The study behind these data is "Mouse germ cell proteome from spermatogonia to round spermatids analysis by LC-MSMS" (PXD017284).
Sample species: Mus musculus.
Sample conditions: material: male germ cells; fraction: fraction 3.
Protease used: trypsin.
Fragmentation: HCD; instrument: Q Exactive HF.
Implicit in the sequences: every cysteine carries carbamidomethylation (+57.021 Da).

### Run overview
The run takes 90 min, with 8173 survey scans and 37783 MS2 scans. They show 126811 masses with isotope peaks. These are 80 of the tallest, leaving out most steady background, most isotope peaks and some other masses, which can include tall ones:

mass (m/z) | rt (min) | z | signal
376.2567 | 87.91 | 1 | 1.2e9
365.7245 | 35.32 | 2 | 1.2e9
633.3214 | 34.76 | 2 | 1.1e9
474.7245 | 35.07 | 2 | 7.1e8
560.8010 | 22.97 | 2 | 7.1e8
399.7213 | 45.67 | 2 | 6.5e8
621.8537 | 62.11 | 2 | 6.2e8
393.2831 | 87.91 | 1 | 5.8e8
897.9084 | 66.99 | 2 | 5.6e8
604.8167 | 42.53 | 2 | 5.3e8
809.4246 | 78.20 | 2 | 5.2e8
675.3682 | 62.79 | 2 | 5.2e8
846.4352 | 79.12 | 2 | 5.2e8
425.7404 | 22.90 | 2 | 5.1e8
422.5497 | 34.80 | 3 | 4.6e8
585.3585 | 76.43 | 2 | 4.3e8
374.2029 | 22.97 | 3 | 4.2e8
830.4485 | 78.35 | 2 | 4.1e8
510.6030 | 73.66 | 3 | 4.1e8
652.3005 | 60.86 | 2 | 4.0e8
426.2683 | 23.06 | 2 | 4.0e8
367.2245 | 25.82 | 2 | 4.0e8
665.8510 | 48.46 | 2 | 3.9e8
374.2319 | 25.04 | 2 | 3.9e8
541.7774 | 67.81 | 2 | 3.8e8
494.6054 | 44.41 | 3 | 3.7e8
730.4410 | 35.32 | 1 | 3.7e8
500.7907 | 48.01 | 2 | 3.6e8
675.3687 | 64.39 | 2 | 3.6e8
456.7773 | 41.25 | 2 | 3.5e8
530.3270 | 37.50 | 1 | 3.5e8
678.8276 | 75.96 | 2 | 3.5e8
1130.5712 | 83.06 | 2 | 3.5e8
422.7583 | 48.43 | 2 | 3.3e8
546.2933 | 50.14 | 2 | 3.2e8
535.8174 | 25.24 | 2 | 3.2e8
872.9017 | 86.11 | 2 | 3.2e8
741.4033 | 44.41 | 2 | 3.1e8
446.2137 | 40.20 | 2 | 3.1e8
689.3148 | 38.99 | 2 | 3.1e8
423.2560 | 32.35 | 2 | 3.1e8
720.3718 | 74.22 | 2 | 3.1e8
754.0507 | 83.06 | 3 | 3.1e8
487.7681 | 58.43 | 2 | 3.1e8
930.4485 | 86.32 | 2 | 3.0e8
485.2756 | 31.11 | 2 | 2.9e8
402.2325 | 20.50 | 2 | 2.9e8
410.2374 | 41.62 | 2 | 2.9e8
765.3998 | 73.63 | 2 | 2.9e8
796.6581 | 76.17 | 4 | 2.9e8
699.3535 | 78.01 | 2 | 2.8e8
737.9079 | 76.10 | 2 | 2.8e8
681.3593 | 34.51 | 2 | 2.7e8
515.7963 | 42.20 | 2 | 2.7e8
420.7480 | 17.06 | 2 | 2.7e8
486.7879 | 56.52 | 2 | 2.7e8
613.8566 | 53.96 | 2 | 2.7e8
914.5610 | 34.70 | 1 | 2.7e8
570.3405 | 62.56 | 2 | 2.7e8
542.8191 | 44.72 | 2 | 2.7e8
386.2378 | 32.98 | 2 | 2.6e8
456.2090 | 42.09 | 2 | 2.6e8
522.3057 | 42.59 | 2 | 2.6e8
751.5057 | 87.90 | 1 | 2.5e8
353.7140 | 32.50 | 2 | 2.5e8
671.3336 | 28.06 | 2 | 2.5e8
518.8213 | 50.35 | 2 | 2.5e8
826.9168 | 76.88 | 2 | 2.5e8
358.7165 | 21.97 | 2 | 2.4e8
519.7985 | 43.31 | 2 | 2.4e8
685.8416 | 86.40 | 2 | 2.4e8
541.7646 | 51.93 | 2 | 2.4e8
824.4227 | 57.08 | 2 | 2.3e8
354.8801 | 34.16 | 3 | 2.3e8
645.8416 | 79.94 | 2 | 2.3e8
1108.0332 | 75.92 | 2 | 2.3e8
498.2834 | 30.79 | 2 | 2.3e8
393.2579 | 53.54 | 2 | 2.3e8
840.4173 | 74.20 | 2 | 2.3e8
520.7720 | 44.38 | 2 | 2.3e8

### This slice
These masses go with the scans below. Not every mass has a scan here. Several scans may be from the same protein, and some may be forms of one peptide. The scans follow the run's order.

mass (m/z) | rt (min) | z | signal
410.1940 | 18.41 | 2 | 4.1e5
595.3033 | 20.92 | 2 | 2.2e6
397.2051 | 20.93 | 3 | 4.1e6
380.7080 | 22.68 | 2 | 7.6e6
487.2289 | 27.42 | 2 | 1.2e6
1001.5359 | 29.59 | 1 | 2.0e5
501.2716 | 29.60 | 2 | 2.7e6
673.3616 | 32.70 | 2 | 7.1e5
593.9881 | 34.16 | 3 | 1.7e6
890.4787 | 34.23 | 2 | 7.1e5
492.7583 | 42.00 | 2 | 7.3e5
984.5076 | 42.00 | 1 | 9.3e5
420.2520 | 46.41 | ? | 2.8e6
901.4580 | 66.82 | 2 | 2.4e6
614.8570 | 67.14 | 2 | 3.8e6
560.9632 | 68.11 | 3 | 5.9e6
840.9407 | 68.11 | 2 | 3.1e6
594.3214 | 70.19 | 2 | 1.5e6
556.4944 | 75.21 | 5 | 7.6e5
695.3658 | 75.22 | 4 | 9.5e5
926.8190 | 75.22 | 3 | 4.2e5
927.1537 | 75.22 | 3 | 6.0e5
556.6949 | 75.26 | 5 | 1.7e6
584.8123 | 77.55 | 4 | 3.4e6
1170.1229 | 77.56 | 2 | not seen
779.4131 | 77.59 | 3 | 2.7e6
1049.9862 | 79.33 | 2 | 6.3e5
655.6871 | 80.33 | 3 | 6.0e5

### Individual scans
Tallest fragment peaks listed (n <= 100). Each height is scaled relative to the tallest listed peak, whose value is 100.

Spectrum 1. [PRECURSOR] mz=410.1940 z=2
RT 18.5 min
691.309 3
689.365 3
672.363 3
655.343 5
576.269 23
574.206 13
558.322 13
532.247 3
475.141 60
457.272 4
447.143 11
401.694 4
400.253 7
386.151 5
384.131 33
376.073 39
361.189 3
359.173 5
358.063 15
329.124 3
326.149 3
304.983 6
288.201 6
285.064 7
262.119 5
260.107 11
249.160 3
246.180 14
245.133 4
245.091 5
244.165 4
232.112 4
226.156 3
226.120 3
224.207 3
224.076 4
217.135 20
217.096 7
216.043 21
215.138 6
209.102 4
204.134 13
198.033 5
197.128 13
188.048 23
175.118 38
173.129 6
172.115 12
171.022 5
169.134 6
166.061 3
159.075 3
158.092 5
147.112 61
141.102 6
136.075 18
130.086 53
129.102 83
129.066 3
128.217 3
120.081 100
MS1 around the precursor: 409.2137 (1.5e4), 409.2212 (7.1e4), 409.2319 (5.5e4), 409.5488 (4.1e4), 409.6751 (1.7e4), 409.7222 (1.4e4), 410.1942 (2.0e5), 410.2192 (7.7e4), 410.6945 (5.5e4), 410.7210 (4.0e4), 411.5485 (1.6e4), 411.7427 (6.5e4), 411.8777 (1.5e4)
Ion assignments:
- 147.112: y1
- 204.134: y2
- 576.269: y5
- 129.102: y1-H2O
- 130.086: y1-NH3
- 226.120: b2-H2O
Proposed peptides:
  KDEENGK	low, 60%
From: Peripheral plasma membrane protein CASK (Cask, O70589), if the peptide is right

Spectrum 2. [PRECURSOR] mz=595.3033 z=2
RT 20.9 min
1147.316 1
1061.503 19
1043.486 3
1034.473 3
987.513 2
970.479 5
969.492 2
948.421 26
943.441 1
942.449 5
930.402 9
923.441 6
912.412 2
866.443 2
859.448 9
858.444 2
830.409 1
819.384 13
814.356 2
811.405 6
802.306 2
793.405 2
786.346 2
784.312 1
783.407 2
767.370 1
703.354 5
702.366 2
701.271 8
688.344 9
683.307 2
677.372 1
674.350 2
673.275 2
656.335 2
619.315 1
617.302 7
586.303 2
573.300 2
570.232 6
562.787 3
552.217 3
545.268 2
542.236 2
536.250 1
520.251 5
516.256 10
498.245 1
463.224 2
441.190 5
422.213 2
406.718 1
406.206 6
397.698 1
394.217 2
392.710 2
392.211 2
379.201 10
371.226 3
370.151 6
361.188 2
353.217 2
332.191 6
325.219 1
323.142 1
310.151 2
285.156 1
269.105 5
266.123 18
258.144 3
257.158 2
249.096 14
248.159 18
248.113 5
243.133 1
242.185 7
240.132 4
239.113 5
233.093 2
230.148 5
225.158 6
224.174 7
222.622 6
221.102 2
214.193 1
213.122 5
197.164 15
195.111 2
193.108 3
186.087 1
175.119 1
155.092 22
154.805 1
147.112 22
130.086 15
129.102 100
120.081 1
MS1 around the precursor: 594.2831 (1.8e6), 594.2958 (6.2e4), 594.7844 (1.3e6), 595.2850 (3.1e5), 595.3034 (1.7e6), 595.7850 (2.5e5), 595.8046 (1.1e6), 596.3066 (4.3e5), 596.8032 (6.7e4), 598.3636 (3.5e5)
Ion assignments:
- 147.112: y1
- 248.159: y2
- 379.201: y3
- 516.256: y4
- 617.302: y5
- 688.344: y6
- 819.384: y7
- 948.421: y8
- 1061.503: y9
- 242.185: b2
- 371.226: b3
- 573.300: b5
- 674.350: b6
- 811.405: b7
- 406.206: b7²⁺
- 942.449: b8
- 1043.486: b9
- 129.102: y1-H2O
- 130.086: y1-NH3
- 230.148: y2-H2O
- 361.188: y3-H2O
- 498.245: y4-H2O
- 930.402: y8-H2O
- 224.174: b2-H2O
- 225.158: b2-NH3
- 353.217: b3-H2O
- 656.335: b6-H2O
- 793.405: b7-H2O
- 397.698: b7-NH3²⁺
- 214.193: a2
- 586.303: parent-H2O²⁺
- 310.151: int. ATH
- 370.151: int. THM
- 441.190: int. MATH
Proposed peptides:
  KLEMATHMTK	very high, 99%
From: Switch-associated protein 70 (Swap70, Q6A028)

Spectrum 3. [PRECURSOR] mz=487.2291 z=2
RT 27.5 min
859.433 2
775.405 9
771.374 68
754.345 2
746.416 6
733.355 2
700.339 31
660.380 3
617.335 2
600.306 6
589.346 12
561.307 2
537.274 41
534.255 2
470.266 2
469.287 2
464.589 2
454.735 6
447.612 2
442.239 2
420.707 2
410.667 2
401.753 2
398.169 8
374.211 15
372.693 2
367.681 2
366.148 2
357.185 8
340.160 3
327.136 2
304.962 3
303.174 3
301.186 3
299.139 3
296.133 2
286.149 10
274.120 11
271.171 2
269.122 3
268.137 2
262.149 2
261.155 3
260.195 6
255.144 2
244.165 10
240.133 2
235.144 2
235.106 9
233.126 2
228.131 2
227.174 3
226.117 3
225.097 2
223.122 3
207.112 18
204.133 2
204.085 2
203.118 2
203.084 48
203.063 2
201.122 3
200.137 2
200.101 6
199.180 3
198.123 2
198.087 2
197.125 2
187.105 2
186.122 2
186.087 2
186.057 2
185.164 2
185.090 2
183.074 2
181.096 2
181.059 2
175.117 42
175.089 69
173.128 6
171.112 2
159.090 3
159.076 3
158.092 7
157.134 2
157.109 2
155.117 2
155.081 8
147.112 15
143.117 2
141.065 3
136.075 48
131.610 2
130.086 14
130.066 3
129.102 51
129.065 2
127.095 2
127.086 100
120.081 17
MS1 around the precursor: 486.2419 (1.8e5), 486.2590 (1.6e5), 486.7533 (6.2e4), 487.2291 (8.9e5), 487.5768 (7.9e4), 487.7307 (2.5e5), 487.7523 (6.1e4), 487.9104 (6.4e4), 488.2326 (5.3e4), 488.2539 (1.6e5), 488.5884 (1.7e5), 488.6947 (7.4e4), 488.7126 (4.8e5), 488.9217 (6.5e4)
Ion assignments:
- 175.117: y1
- 303.174: y2
- 374.211: y3
- 537.274: y4
- 700.339: y5
- 771.374: y6
- 203.084: b2
- 274.120: b3
- 157.109: y1-H2O
- 158.092: y1-NH3
- 286.149: y2-NH3
- 357.185: y3-NH3
- 754.345: y6-NH3
- 175.089: a2
- 200.101: int. AQ
- 207.112: int. AY-CO
- 235.106: int. AY
- 366.148: int. MAY
- 398.169: int. AYY
- 136.075: imm. Y
Proposed peptides:
  AMAYYAQR	very high, 99%
From: Hormone-sensitive lipase (Lipe, P54310)

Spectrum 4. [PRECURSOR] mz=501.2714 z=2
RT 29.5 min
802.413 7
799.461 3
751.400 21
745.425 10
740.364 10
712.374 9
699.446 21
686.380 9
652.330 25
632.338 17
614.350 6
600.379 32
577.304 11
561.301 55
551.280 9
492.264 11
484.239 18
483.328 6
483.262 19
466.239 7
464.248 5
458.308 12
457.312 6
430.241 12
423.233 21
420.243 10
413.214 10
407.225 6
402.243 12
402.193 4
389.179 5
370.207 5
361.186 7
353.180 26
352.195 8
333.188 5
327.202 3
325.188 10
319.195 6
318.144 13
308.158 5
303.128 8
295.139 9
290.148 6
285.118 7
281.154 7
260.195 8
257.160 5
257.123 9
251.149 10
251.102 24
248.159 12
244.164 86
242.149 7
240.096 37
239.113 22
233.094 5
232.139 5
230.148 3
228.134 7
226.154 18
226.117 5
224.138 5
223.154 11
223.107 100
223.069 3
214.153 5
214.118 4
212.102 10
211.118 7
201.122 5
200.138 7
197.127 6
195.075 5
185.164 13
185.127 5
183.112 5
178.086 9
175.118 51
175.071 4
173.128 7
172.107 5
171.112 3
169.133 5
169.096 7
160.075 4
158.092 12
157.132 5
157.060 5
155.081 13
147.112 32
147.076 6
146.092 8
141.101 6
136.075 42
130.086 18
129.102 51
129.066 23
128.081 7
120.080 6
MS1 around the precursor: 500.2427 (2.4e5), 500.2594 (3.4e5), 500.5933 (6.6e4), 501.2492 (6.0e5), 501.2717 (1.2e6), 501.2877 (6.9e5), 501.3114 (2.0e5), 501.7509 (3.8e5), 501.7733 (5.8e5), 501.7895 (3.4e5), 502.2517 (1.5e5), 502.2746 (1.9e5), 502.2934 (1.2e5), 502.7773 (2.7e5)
Ion assignments:
- 147.112: y1
- 244.164: y2
- 407.225: y3
- 464.248: y4
- 561.301: y5
- 281.154: y5²⁺
- 632.338: y6
- 745.425: y7
- 257.123: b2
- 370.207: b3
- 129.102: y1-H2O
- 130.086: y1-NH3
- 226.154: y2-H2O
- 308.158: y6-NH3²⁺
- 239.113: b2-H2O
- 240.096: b2-NH3
- 352.195: b3-H2O
- 353.180: b3-NH3
- 423.233: b4-H2O
- 577.304: b6-H2O
- 740.364: b7-H2O
- 492.264: parent-H2O²⁺
- 226.117: int. APG
- 318.144: int. PGY
- 389.179: int. APGY
- 136.075: imm. Y
Proposed peptides:
  QQLAPGYPK	very high, 99%
From: Treacle protein (Tcof1, O08784)

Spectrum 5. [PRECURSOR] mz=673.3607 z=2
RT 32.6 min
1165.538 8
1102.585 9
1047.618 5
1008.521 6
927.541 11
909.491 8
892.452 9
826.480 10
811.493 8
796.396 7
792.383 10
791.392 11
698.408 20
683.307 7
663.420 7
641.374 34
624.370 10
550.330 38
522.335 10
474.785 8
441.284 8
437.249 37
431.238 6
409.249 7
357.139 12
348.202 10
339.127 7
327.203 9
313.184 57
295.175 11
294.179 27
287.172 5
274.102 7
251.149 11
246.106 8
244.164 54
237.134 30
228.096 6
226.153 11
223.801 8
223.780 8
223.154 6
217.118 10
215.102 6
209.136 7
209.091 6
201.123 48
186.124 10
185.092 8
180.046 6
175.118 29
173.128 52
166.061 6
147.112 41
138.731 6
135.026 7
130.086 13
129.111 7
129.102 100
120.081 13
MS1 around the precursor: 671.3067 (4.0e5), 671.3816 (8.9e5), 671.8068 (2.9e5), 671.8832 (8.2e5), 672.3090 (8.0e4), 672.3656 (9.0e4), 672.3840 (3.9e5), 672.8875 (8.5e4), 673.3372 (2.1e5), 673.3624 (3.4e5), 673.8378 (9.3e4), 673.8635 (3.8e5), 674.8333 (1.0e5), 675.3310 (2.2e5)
Ion assignments:
- 147.112: y1
- 244.164: y2
- 683.307: y6
- 796.396: y7
- 909.491: y8
- 201.123: b2
- 437.249: b4
- 550.330: b5
- 663.420: b6
- 1102.585: b10
- 129.102: y1-H2O
- 130.086: y1-NH3
- 226.153: y2-H2O
- 313.184: y3-H3PO4
- 441.284: y4-H3PO4
- 698.408: y7-H3PO4
- 811.493: y8-H3PO4
- 892.452: y8-NH3
- 474.785: y9-H3PO4²⁺
- 1047.618: y10-H3PO4
- 173.128: a2
- 522.335: a5
- 624.370: parent-H3PO4²⁺
- 186.124: int. GK
- 223.154: int. HL-CO
- 237.134: int. VH
- 251.149: int. HL
Proposed peptides:
  TVVHLLSGKS[+79.9663]PK	high, 95%
  TVVHLLS[+79.9663]GKSPK	very low, 5%
The site of the modification is ambiguous.
From: Treacle protein (Tcof1, O08784)

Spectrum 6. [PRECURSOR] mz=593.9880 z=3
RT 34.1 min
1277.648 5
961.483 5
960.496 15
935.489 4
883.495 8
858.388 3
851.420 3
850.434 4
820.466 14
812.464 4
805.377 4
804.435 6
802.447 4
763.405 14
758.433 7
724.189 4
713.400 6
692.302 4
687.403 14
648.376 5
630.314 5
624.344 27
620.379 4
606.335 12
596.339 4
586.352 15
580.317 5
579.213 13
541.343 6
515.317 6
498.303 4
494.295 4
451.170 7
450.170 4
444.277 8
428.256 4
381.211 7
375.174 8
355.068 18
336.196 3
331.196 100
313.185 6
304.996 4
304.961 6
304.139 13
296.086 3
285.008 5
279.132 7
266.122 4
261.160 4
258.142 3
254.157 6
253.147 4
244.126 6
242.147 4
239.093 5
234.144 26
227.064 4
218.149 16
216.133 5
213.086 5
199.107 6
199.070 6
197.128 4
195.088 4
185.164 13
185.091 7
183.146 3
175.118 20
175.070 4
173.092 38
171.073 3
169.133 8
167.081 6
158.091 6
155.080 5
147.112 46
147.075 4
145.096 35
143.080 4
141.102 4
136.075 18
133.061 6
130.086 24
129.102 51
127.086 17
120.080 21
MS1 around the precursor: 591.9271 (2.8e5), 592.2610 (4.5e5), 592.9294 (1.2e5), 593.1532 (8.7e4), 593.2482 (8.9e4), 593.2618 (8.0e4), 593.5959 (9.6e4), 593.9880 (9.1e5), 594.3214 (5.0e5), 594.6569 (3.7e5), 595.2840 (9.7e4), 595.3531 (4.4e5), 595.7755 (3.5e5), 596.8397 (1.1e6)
Ion assignments:
- 147.112: y1
- 234.144: y2
- 331.196: y3
- 444.277: y4
- 515.317: y5
- 586.352: y6
- 687.403: y7
- 758.433: y8
- 960.496: y10
- 804.435: y16²⁺
- 173.092: b2
- 624.344: b6
- 820.466: b8
- 935.489: b9
- 129.102: y1-H2O
- 130.086: y1-NH3
- 216.133: y2-H2O
- 313.185: y3-H2O
- 155.080: b2-H2O
- 253.147: b5-H2O²⁺
- 606.335: b6-H2O
- 802.447: b8-H2O
- 145.096: a2
- 242.147: a3
- 143.080: int. AA
- 167.081: int. PS-H2O
- 169.133: int. PV-CO
- 185.091: int. PS
- 197.128: int. PV
- 199.107: int. TP
- 244.126: int. ATA
- 648.376: int. PRPTPV
Proposed peptides:
  ATPRPTPVN[+0.9840]SATAALPSK	very high, 99%
From: Treacle protein (Tcof1, O08784)

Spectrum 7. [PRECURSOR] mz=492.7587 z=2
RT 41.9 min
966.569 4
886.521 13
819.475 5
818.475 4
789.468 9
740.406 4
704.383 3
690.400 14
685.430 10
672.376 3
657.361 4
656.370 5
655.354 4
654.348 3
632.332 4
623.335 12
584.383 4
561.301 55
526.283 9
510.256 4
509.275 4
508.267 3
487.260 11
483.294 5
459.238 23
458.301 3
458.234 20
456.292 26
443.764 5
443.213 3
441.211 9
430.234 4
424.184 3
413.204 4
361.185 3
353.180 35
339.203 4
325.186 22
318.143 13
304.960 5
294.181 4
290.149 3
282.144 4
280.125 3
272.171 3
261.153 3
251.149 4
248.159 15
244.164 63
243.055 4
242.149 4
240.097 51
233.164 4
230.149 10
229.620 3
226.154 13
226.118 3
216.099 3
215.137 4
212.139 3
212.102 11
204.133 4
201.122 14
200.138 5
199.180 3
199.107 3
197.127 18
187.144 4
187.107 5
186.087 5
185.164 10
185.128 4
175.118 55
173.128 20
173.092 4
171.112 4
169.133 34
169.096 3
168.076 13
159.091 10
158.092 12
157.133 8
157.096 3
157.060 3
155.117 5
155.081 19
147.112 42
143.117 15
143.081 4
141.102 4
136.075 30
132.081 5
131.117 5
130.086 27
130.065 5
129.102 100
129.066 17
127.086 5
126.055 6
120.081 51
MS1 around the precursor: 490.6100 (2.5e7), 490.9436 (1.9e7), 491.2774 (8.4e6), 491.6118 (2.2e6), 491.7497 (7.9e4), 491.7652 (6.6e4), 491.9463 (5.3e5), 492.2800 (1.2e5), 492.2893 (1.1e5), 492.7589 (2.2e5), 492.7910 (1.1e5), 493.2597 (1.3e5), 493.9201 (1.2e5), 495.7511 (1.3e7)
Compared with scan 4, this peptide measures about 17.03 Da lighter. Shared peaks include that scan's y1, y2, y5 and y6. Shifted by that mass: that scan's b2 to 240.097, b3 to 353.180.
Ion assignments:
- 147.112: y1
- 244.164: y2
- 561.301: y5
- 632.332: y6
- 240.097: b2
- 353.180: b3
- 129.102: y1-H2O
- 130.086: y1-NH3
- 226.154: y2-H2O
- 212.102: a2
- 325.186: a3
- 226.118: int. APG
- 318.143: int. PGY
- 339.203: int. LAPG
- 136.075: imm. Y
Proposed peptides:
  [-17.0265]-QQLAPGYPK	high, 95%
From: Treacle protein (Tcof1, O08784)

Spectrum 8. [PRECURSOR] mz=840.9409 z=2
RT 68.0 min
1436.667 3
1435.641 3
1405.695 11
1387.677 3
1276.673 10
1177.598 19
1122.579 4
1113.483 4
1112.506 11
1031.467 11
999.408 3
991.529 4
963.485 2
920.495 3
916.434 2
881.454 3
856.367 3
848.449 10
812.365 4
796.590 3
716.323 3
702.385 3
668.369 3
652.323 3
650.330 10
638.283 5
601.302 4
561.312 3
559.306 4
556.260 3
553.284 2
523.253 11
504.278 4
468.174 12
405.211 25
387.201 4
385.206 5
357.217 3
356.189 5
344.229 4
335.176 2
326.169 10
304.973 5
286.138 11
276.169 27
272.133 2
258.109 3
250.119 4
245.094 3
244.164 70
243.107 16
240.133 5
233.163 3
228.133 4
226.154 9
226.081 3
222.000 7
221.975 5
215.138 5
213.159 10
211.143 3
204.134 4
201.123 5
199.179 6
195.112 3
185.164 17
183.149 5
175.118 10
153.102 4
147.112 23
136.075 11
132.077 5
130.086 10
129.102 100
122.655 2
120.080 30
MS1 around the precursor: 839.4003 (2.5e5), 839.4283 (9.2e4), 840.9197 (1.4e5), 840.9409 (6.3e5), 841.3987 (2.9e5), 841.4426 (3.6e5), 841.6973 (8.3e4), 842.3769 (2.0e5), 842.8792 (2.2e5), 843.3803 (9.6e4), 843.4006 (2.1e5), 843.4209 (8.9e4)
Ion assignments:
- 147.112: y1
- 244.164: y2
- 559.306: y5
- 920.495: y8
- 1177.598: y11
- 1276.673: y12
- 276.169: b2
- 405.211: b3
- 504.278: b4
- 1122.579: b10
- 129.102: y1-H2O
- 130.086: y1-NH3
- 226.154: y2-H2O
- 387.201: b3-H2O
- 553.284: b10-NH3²⁺
- 258.109: int. GEA
- 286.138: int. EVG
- 120.080: imm. F
Proposed peptides:
  FKEVGEAFTILSDPK	very high, 99%
From: DnaJ homolog subfamily C member 7 (Dnajc7, Q9QYI3)

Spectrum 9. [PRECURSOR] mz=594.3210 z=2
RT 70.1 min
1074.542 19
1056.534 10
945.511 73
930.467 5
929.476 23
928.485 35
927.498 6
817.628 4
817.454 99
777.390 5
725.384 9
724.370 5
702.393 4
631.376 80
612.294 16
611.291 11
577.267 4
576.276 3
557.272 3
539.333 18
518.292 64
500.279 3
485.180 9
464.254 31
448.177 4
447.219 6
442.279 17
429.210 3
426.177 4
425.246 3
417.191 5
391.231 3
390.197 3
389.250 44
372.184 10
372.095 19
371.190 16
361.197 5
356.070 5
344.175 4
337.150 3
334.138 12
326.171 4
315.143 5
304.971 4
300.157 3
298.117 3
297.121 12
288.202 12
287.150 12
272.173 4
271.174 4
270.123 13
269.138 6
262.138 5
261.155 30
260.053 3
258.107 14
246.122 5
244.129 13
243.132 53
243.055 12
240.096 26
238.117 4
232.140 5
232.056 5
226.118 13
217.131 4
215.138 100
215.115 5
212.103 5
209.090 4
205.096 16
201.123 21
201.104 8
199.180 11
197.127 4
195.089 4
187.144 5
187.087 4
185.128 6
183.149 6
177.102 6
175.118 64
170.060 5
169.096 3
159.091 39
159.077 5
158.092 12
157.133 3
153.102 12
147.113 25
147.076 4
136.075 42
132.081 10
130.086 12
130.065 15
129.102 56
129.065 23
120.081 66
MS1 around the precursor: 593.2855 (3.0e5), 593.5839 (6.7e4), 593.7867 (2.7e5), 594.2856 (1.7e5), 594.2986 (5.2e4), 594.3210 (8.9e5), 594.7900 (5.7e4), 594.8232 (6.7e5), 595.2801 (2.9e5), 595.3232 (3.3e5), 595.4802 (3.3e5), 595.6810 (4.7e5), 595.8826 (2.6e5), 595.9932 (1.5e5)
Ion assignments:
- 175.118: y1
- 288.202: y2
- 389.250: y3
- 518.292: y4
- 631.376: y5
- 817.454: y6
- 945.511: y7
- 243.132: b2
- 371.190: b3
- 557.272: b4
- 158.092: y1-NH3
- 271.174: y2-NH3
- 500.279: y4-H2O
- 927.498: y7-H2O
- 928.485: y7-NH3
- 464.254: y7-H2O²⁺
- 1056.534: y8-H2O
- 215.138: a2
- 240.096: int. EQ-H2O
- 258.107: int. EQ
- 287.150: int. QW-CO
- 315.143: int. QW
- 429.210: int. WLE
- 159.091: imm. W
Proposed peptides:
  LEQWLETLR	very high, 99%
From: LIM domain kinase 1 (Limk1, P53668)

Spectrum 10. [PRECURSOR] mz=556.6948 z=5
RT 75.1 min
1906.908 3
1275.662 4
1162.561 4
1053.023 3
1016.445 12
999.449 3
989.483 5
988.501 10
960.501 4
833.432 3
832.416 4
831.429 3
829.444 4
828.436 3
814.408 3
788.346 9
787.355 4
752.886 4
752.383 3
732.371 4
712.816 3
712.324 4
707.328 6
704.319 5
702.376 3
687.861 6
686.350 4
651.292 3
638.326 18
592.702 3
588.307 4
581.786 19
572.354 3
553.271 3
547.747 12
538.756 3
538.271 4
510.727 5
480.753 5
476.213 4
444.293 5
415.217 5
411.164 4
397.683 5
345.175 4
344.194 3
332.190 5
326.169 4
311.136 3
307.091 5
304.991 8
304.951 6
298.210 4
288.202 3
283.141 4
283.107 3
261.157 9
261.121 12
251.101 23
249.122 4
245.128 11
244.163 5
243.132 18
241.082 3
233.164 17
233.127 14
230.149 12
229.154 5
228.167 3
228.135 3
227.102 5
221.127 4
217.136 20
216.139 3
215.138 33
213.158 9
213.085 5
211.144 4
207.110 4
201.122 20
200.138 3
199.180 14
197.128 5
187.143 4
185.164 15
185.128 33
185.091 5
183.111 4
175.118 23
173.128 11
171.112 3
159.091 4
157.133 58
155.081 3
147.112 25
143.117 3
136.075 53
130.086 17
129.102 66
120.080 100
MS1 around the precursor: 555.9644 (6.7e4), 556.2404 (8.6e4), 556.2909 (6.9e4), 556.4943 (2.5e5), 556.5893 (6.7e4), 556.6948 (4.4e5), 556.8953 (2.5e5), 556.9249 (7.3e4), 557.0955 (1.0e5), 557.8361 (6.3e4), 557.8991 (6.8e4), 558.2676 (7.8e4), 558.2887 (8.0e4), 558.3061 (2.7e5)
Ion assignments:
- 147.112: y1
- 332.190: y3
- 832.416: y7
- 960.501: y8
- 480.753: y8²⁺
- 538.271: y9²⁺
- 1162.561: y10
- 581.786: y10²⁺
- 1275.662: y11
- 638.326: y11²⁺
- 687.861: y12²⁺
- 752.383: y13²⁺
- 988.501: y17²⁺
- 185.128: b2
- 298.210: b3
- 129.102: y1-H2O
- 130.086: y1-NH3
- 200.138: y2-H2O
- 201.122: y2-NH3
- 686.350: y6-NH3
- 814.408: y7-H2O
- 157.133: a2
- 344.194: int. PFV
- 415.217: int. VISD
- 120.080: imm. F
- 752.886: y13²⁺ M+1
Proposed peptides:
  ALIEFTKPFVEEVISDKENKENAK with an M+1 precursor	very high, 99%
From: Glomulin (Glmn, Q8BZM1)

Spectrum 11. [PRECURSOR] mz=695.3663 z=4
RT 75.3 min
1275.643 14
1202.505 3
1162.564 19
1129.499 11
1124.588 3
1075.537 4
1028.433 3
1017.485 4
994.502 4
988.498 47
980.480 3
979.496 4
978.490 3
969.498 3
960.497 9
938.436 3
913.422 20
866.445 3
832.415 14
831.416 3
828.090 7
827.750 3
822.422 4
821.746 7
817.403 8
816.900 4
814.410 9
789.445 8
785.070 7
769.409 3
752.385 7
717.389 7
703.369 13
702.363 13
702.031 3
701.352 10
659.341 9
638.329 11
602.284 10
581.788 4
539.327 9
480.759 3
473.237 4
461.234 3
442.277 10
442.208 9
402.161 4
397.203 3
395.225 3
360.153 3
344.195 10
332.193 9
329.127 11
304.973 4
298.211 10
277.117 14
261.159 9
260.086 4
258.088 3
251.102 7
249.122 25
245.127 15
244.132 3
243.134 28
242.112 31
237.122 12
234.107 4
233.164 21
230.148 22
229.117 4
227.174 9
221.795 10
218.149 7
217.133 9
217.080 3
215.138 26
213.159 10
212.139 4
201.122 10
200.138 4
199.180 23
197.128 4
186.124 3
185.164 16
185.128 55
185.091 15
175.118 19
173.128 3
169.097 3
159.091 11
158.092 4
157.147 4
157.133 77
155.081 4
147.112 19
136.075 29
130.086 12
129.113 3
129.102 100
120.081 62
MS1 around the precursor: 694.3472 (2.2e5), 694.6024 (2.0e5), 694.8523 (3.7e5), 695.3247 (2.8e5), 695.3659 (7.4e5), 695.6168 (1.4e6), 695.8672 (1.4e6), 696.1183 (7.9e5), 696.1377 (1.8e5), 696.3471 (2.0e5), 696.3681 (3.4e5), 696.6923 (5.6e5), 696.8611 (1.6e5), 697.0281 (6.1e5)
Ion assignments:
- 147.112: y1
- 218.149: y2
- 332.193: y3
- 461.234: y4
- 703.369: y6
- 832.415: y7
- 960.497: y8
- 480.759: y8²⁺
- 1075.537: y9
- 1162.564: y10
- 581.788: y10²⁺
- 1275.643: y11
- 638.329: y11²⁺
- 752.385: y13²⁺
- 816.900: y14²⁺
- 866.445: y15²⁺
- 988.498: y17²⁺
- 659.341: y17³⁺
- 702.031: y18³⁺
- 827.750: y21³⁺
- 185.128: b2
- 298.211: b3
- 129.102: y1-H2O
- 130.086: y1-NH3
- 200.138: y2-H2O
- 201.122: y2-NH3
- 814.410: y7-H2O
- 979.496: y17-H2O²⁺
- 157.133: a2
- 344.195: int. PFV
- 473.237: int. PFVE
- 602.284: int. PFVEE
- 701.352: int. PFVEEV
- 120.081: imm. F
- 828.090: y21³⁺ M+1
Proposed peptides:
  ALIEFTKPFVEEVISDKENKENAK	very high, 99%
From: Glomulin (Glmn, Q8BZM1)

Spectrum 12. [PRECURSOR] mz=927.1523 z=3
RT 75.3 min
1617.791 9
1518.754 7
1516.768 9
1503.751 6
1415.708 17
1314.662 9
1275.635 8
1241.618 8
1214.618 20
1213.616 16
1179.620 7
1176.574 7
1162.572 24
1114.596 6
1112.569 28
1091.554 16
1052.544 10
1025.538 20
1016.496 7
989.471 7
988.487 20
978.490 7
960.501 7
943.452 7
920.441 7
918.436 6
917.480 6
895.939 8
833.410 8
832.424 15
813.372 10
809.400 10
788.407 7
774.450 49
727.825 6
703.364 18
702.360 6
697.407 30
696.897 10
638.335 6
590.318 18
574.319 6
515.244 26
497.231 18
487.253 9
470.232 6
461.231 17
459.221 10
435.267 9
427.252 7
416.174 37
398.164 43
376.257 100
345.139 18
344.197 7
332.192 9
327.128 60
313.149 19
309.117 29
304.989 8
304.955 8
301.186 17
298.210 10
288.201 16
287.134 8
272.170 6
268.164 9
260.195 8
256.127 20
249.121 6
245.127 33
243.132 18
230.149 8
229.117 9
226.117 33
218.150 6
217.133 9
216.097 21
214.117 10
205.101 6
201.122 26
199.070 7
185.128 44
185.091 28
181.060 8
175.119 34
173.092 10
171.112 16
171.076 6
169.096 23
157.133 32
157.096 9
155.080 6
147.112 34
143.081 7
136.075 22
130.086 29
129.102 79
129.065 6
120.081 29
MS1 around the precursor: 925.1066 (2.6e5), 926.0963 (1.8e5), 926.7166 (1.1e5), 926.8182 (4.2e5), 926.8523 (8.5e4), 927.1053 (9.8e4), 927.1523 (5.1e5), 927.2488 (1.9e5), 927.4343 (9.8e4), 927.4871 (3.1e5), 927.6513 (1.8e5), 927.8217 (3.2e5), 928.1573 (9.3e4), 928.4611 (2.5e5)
Ion assignments:
- 147.112: y1
- 218.150: y2
- 332.192: y3
- 461.231: y4
- 703.364: y6
- 832.424: y7
- 960.501: y8
- 1162.572: y10
- 1275.635: y11
- 638.335: y11²⁺
- 1503.751: y13
- 988.487: y17²⁺
- 1052.544: y18²⁺
- 185.128: b2
- 298.210: b3
- 427.252: b4
- 574.319: b5
- 129.102: y1-H2O
- 130.086: y1-NH3
- 201.122: y2-NH3
- 157.133: a2
- 344.197: int. PFV
- 120.081: imm. F
Proposed peptides:
  ALIEFTKPFVEEVISDKENKENAK with an M+1 precursor	very high, 99%
From: Glomulin (Glmn, Q8BZM1)

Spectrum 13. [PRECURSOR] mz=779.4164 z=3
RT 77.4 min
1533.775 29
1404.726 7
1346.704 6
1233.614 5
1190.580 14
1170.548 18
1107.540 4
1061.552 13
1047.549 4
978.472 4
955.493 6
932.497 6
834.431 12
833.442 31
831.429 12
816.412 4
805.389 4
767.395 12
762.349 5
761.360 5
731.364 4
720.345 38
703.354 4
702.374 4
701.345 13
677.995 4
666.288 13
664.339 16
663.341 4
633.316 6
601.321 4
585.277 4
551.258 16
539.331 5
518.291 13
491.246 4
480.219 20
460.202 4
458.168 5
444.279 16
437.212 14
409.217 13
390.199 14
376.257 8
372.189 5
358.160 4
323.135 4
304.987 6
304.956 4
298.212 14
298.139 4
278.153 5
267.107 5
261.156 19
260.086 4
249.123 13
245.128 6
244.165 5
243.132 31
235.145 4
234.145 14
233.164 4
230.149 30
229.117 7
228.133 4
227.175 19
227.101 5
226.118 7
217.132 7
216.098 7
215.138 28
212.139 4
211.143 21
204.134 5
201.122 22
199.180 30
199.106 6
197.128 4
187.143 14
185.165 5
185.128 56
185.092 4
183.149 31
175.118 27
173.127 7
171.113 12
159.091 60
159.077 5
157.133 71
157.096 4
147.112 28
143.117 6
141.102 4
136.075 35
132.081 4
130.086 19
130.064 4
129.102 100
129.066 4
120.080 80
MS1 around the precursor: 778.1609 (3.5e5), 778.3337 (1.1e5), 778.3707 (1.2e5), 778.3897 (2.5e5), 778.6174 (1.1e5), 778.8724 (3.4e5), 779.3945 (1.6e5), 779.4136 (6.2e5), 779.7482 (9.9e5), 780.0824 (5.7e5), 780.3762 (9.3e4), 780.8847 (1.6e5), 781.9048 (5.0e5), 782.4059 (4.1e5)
Compared with scan 11, this peptide measures about 442.21 Da lighter. Recurring here: that scan's b2, b3 and y1. Shifted by that mass: scan 11's y6 to 261.156 (y2 here), y7 to 390.199 (y3 here), y8 to 518.291 (y4 here), y9 to 633.316 (y5 here), y10 to 720.345 (y6 here).
Ion assignments:
- 147.112: y1
- 261.156: y2
- 390.199: y3
- 518.291: y4
- 633.316: y5
- 720.345: y6
- 833.442: y7
- 932.497: y8
- 1061.552: y9
- 1190.580: y10
- 1533.775: y13
- 767.395: y13²⁺
- 831.429: y14²⁺
- 955.493: y16²⁺
- 185.128: b2
- 298.212: b3
- 1404.726: b12
- 129.102: y1-H2O
- 130.086: y1-NH3
- 372.189: y3-H2O
- 816.412: y7-NH3
- 157.133: a2
- 358.160: int. VEE
- 460.202: int. SDKE
- 491.246: int. IEFT
- 701.345: int. PFVEEV
- 120.080: imm. F
Proposed peptides:
  ALIEFTKPFVEEVISDKENK	very high, 99%
From: Glomulin (Glmn, Q8BZM1)

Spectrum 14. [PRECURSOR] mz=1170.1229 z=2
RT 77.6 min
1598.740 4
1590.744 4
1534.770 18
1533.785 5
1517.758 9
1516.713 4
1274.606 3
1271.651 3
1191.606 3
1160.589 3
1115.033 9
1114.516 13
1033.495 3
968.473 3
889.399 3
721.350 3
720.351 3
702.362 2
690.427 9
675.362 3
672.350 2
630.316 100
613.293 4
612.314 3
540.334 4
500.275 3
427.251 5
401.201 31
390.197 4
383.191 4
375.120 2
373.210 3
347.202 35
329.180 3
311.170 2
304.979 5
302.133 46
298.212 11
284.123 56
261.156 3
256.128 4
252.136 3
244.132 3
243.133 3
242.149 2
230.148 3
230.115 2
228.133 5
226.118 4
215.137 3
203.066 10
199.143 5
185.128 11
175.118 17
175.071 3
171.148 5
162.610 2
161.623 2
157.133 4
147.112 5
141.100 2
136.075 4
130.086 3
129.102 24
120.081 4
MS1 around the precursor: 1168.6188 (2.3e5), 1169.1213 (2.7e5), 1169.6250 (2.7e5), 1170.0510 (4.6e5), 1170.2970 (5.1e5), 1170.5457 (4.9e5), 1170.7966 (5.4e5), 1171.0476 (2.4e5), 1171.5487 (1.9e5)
Ion assignments:
- 147.112: y1
- 261.156: y2
- 390.197: y3
- 720.351: y6
- 1533.785: y13
- 185.128: b2
- 298.212: b3
- 427.251: b4
- 675.362: b6
- 129.102: y1-H2O
- 130.086: y1-NH3
- 244.132: y2-NH3
- 500.275: y4-H2O
- 1271.651: y11-H2O
- 157.133: a2
- 120.081: imm. F
- 721.350: y6 M+1
Proposed peptides:
  ALIEFTKPFVEEVISDKENK with an M+3 precursor	high, 90%
From: Glomulin (Glmn, Q8BZM1)

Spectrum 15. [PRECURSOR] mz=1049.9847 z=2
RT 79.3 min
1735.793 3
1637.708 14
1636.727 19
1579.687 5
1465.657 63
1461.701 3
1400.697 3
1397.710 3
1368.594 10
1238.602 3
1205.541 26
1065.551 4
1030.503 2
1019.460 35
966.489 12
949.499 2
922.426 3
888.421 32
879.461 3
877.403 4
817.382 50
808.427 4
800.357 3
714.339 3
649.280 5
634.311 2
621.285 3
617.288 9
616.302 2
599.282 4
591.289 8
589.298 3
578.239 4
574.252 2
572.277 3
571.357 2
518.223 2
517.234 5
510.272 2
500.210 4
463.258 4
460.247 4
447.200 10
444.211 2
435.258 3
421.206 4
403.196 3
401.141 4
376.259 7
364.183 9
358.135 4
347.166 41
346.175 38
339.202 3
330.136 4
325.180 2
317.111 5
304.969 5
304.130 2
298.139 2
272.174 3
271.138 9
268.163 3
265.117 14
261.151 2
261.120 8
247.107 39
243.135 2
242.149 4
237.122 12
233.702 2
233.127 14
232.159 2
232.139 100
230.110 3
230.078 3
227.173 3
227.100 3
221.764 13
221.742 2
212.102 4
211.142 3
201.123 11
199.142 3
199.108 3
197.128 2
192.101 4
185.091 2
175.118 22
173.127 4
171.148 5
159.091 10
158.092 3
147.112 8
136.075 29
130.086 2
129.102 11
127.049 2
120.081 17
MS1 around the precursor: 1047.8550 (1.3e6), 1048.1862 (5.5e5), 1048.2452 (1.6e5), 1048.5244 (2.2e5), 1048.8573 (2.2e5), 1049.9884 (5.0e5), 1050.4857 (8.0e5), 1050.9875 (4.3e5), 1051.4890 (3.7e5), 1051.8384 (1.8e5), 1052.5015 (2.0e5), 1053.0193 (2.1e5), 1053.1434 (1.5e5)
Ion assignments:
- 175.118: y1
- 232.139: y2
- 347.166: y3
- 460.247: y4
- 591.289: y5
- 817.382: y7
- 888.421: y8
- 1019.460: y9
- 1205.541: y10
- 1368.594: y11
- 1465.657: y12
- 1579.687: y13
- 1636.727: y14
- 1735.793: y15
- 265.117: b2
- 364.183: b3
- 463.258: b4
- 634.311: b6
- 158.092: y1-NH3
- 330.136: y3-NH3
- 800.357: y7-NH3
- 247.107: b2-H2O
- 346.175: b3-H2O
- 616.302: b6-H2O
- 617.288: b6-NH3
- 714.339: b7-NH3
- 877.403: b8-NH3
- 237.122: a2
- 435.258: a4
- 171.148: int. VV-CO
- 173.127: int. TV-CO
- 199.108: int. PE-CO
- 199.142: int. VV
- 201.123: int. TV
- 212.102: int. NP
- 227.100: int. PE
- 233.127: int. PY-CO
- 261.120: int. PY
- 271.138: int. VGN
- 298.139: int. APE
- 447.200: int. PYW
- 578.239: int. PYWM
- 649.280: int. PYWMA
- 136.075: imm. Y
- 159.091: imm. W
Proposed peptides:
  YTVVGNPYWMAPEMIN[+0.9840]GR	very high, 99%
From: LIM domain kinase 1 (Limk1, P53668)

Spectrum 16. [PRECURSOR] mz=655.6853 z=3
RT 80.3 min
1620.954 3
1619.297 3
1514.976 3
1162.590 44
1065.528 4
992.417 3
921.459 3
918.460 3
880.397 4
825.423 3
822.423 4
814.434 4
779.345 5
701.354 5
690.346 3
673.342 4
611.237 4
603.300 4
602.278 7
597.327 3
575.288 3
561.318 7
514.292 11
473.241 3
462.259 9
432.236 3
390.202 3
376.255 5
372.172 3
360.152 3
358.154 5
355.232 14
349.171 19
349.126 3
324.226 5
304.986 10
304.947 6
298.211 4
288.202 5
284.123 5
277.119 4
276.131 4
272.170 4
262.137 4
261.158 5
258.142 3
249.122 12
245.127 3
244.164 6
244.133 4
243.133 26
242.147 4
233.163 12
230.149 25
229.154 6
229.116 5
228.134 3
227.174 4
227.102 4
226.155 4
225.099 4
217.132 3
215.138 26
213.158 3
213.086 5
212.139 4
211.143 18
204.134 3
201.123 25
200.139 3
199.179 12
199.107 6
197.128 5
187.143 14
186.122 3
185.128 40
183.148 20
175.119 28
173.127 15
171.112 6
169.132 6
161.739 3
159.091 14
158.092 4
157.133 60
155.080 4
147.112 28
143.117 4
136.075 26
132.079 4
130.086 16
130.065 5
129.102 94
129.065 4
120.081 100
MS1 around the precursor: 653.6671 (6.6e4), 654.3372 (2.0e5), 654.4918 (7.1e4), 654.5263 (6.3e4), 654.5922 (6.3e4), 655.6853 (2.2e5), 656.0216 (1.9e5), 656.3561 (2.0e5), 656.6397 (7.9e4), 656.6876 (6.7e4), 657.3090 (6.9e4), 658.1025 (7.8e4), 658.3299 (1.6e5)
Compared with scan 13, this peptide measures about 371.19 Da lighter. Recurring here: scan 13's b2, b3 and y1. Moved by the same mass: scan 13's y7 to 462.259 (y4 here), y8 to 561.318 (y5 here), y13 to 1162.590 (y10 here).
Ion assignments:
- 147.112: y1
- 262.137: y2
- 349.171: y3
- 462.259: y4
- 561.318: y5
- 918.460: y8
- 1065.528: y9
- 1162.590: y10
- 185.128: b2
- 298.211: b3
- 129.102: y1-H2O
- 130.086: y1-NH3
- 244.133: y2-H2O
- 673.342: y6-NH3
- 825.423: y14-H2O²⁺
- 157.133: a2
- 390.202: int. IEF
- 602.278: int. PFVEE
- 120.081: imm. F
Proposed peptides:
  ALIEFTKPFVEEVISDK	very high, 99%
From: Glomulin (Glmn, Q8BZM1)

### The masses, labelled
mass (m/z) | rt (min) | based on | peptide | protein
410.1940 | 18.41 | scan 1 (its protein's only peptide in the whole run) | KDEENGK (uncertain) | Cask, if the peptide is right (rests on one peptide)
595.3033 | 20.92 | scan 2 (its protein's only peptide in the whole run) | KLEMATHMTK | Swap70 (rests on one peptide)
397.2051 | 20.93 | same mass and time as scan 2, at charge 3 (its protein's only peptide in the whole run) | KLEMATHMTK | Swap70 (rests on one peptide)
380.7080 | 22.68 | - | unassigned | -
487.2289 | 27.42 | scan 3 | AMAYYAQR | Lipe
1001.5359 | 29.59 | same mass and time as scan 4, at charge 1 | QQLAPGYPK | Tcof1
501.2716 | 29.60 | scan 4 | QQLAPGYPK | Tcof1
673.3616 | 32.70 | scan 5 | TVVHLLSGKS[+79.9663]PK (site uncertain) | Tcof1
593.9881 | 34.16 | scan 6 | ATPRPTPVN[+0.9840]SATAALPSK | Tcof1
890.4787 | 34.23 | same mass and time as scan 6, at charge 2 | ATPRPTPVN[+0.9840]SATAALPSK | Tcof1
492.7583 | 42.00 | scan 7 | [-17.0265]-QQLAPGYPK | Tcof1
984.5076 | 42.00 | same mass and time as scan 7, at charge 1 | [-17.0265]-QQLAPGYPK | Tcof1
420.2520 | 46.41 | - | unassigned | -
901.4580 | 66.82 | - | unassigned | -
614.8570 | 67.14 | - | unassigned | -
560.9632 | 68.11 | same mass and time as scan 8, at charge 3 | FKEVGEAFTILSDPK | Dnajc7
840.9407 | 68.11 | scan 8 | FKEVGEAFTILSDPK | Dnajc7
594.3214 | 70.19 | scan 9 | LEQWLETLR | Limk1
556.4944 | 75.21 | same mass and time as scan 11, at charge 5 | ALIEFTKPFVEEVISDKENKENAK | Glmn
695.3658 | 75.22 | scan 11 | ALIEFTKPFVEEVISDKENKENAK | Glmn
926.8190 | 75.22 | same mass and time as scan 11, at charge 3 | ALIEFTKPFVEEVISDKENKENAK | Glmn
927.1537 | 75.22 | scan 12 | ALIEFTKPFVEEVISDKENKENAK with an M+1 precursor | Glmn
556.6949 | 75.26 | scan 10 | ALIEFTKPFVEEVISDKENKENAK with an M+1 precursor | Glmn
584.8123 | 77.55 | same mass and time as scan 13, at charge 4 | ALIEFTKPFVEEVISDKENK | Glmn
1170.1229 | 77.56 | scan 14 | ALIEFTKPFVEEVISDKENK with an M+3 precursor | Glmn
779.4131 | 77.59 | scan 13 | ALIEFTKPFVEEVISDKENK | Glmn
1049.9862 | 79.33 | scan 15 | YTVVGNPYWMAPEMIN[+0.9840]GR | Limk1
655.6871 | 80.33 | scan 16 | ALIEFTKPFVEEVISDK | Glmn

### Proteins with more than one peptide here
- Scans 4, 5, 6 and 7: 3 peptides of Treacle protein (Tcof1, O08784). These scans cover residues 103-120, 145-156 and 977-985 of its 1320 residues.
- Scans 9 and 15: 2 peptides of LIM domain kinase 1 (Limk1, P53668). These scans cover residues 507-524 and 600-608 of its 647 residues.
- Scans 10, 11, 12, 13, 14 and 16: 3 peptides of Glomulin (Glmn, Q8BZM1). These scans cover residues 179-202 of its 596 residues.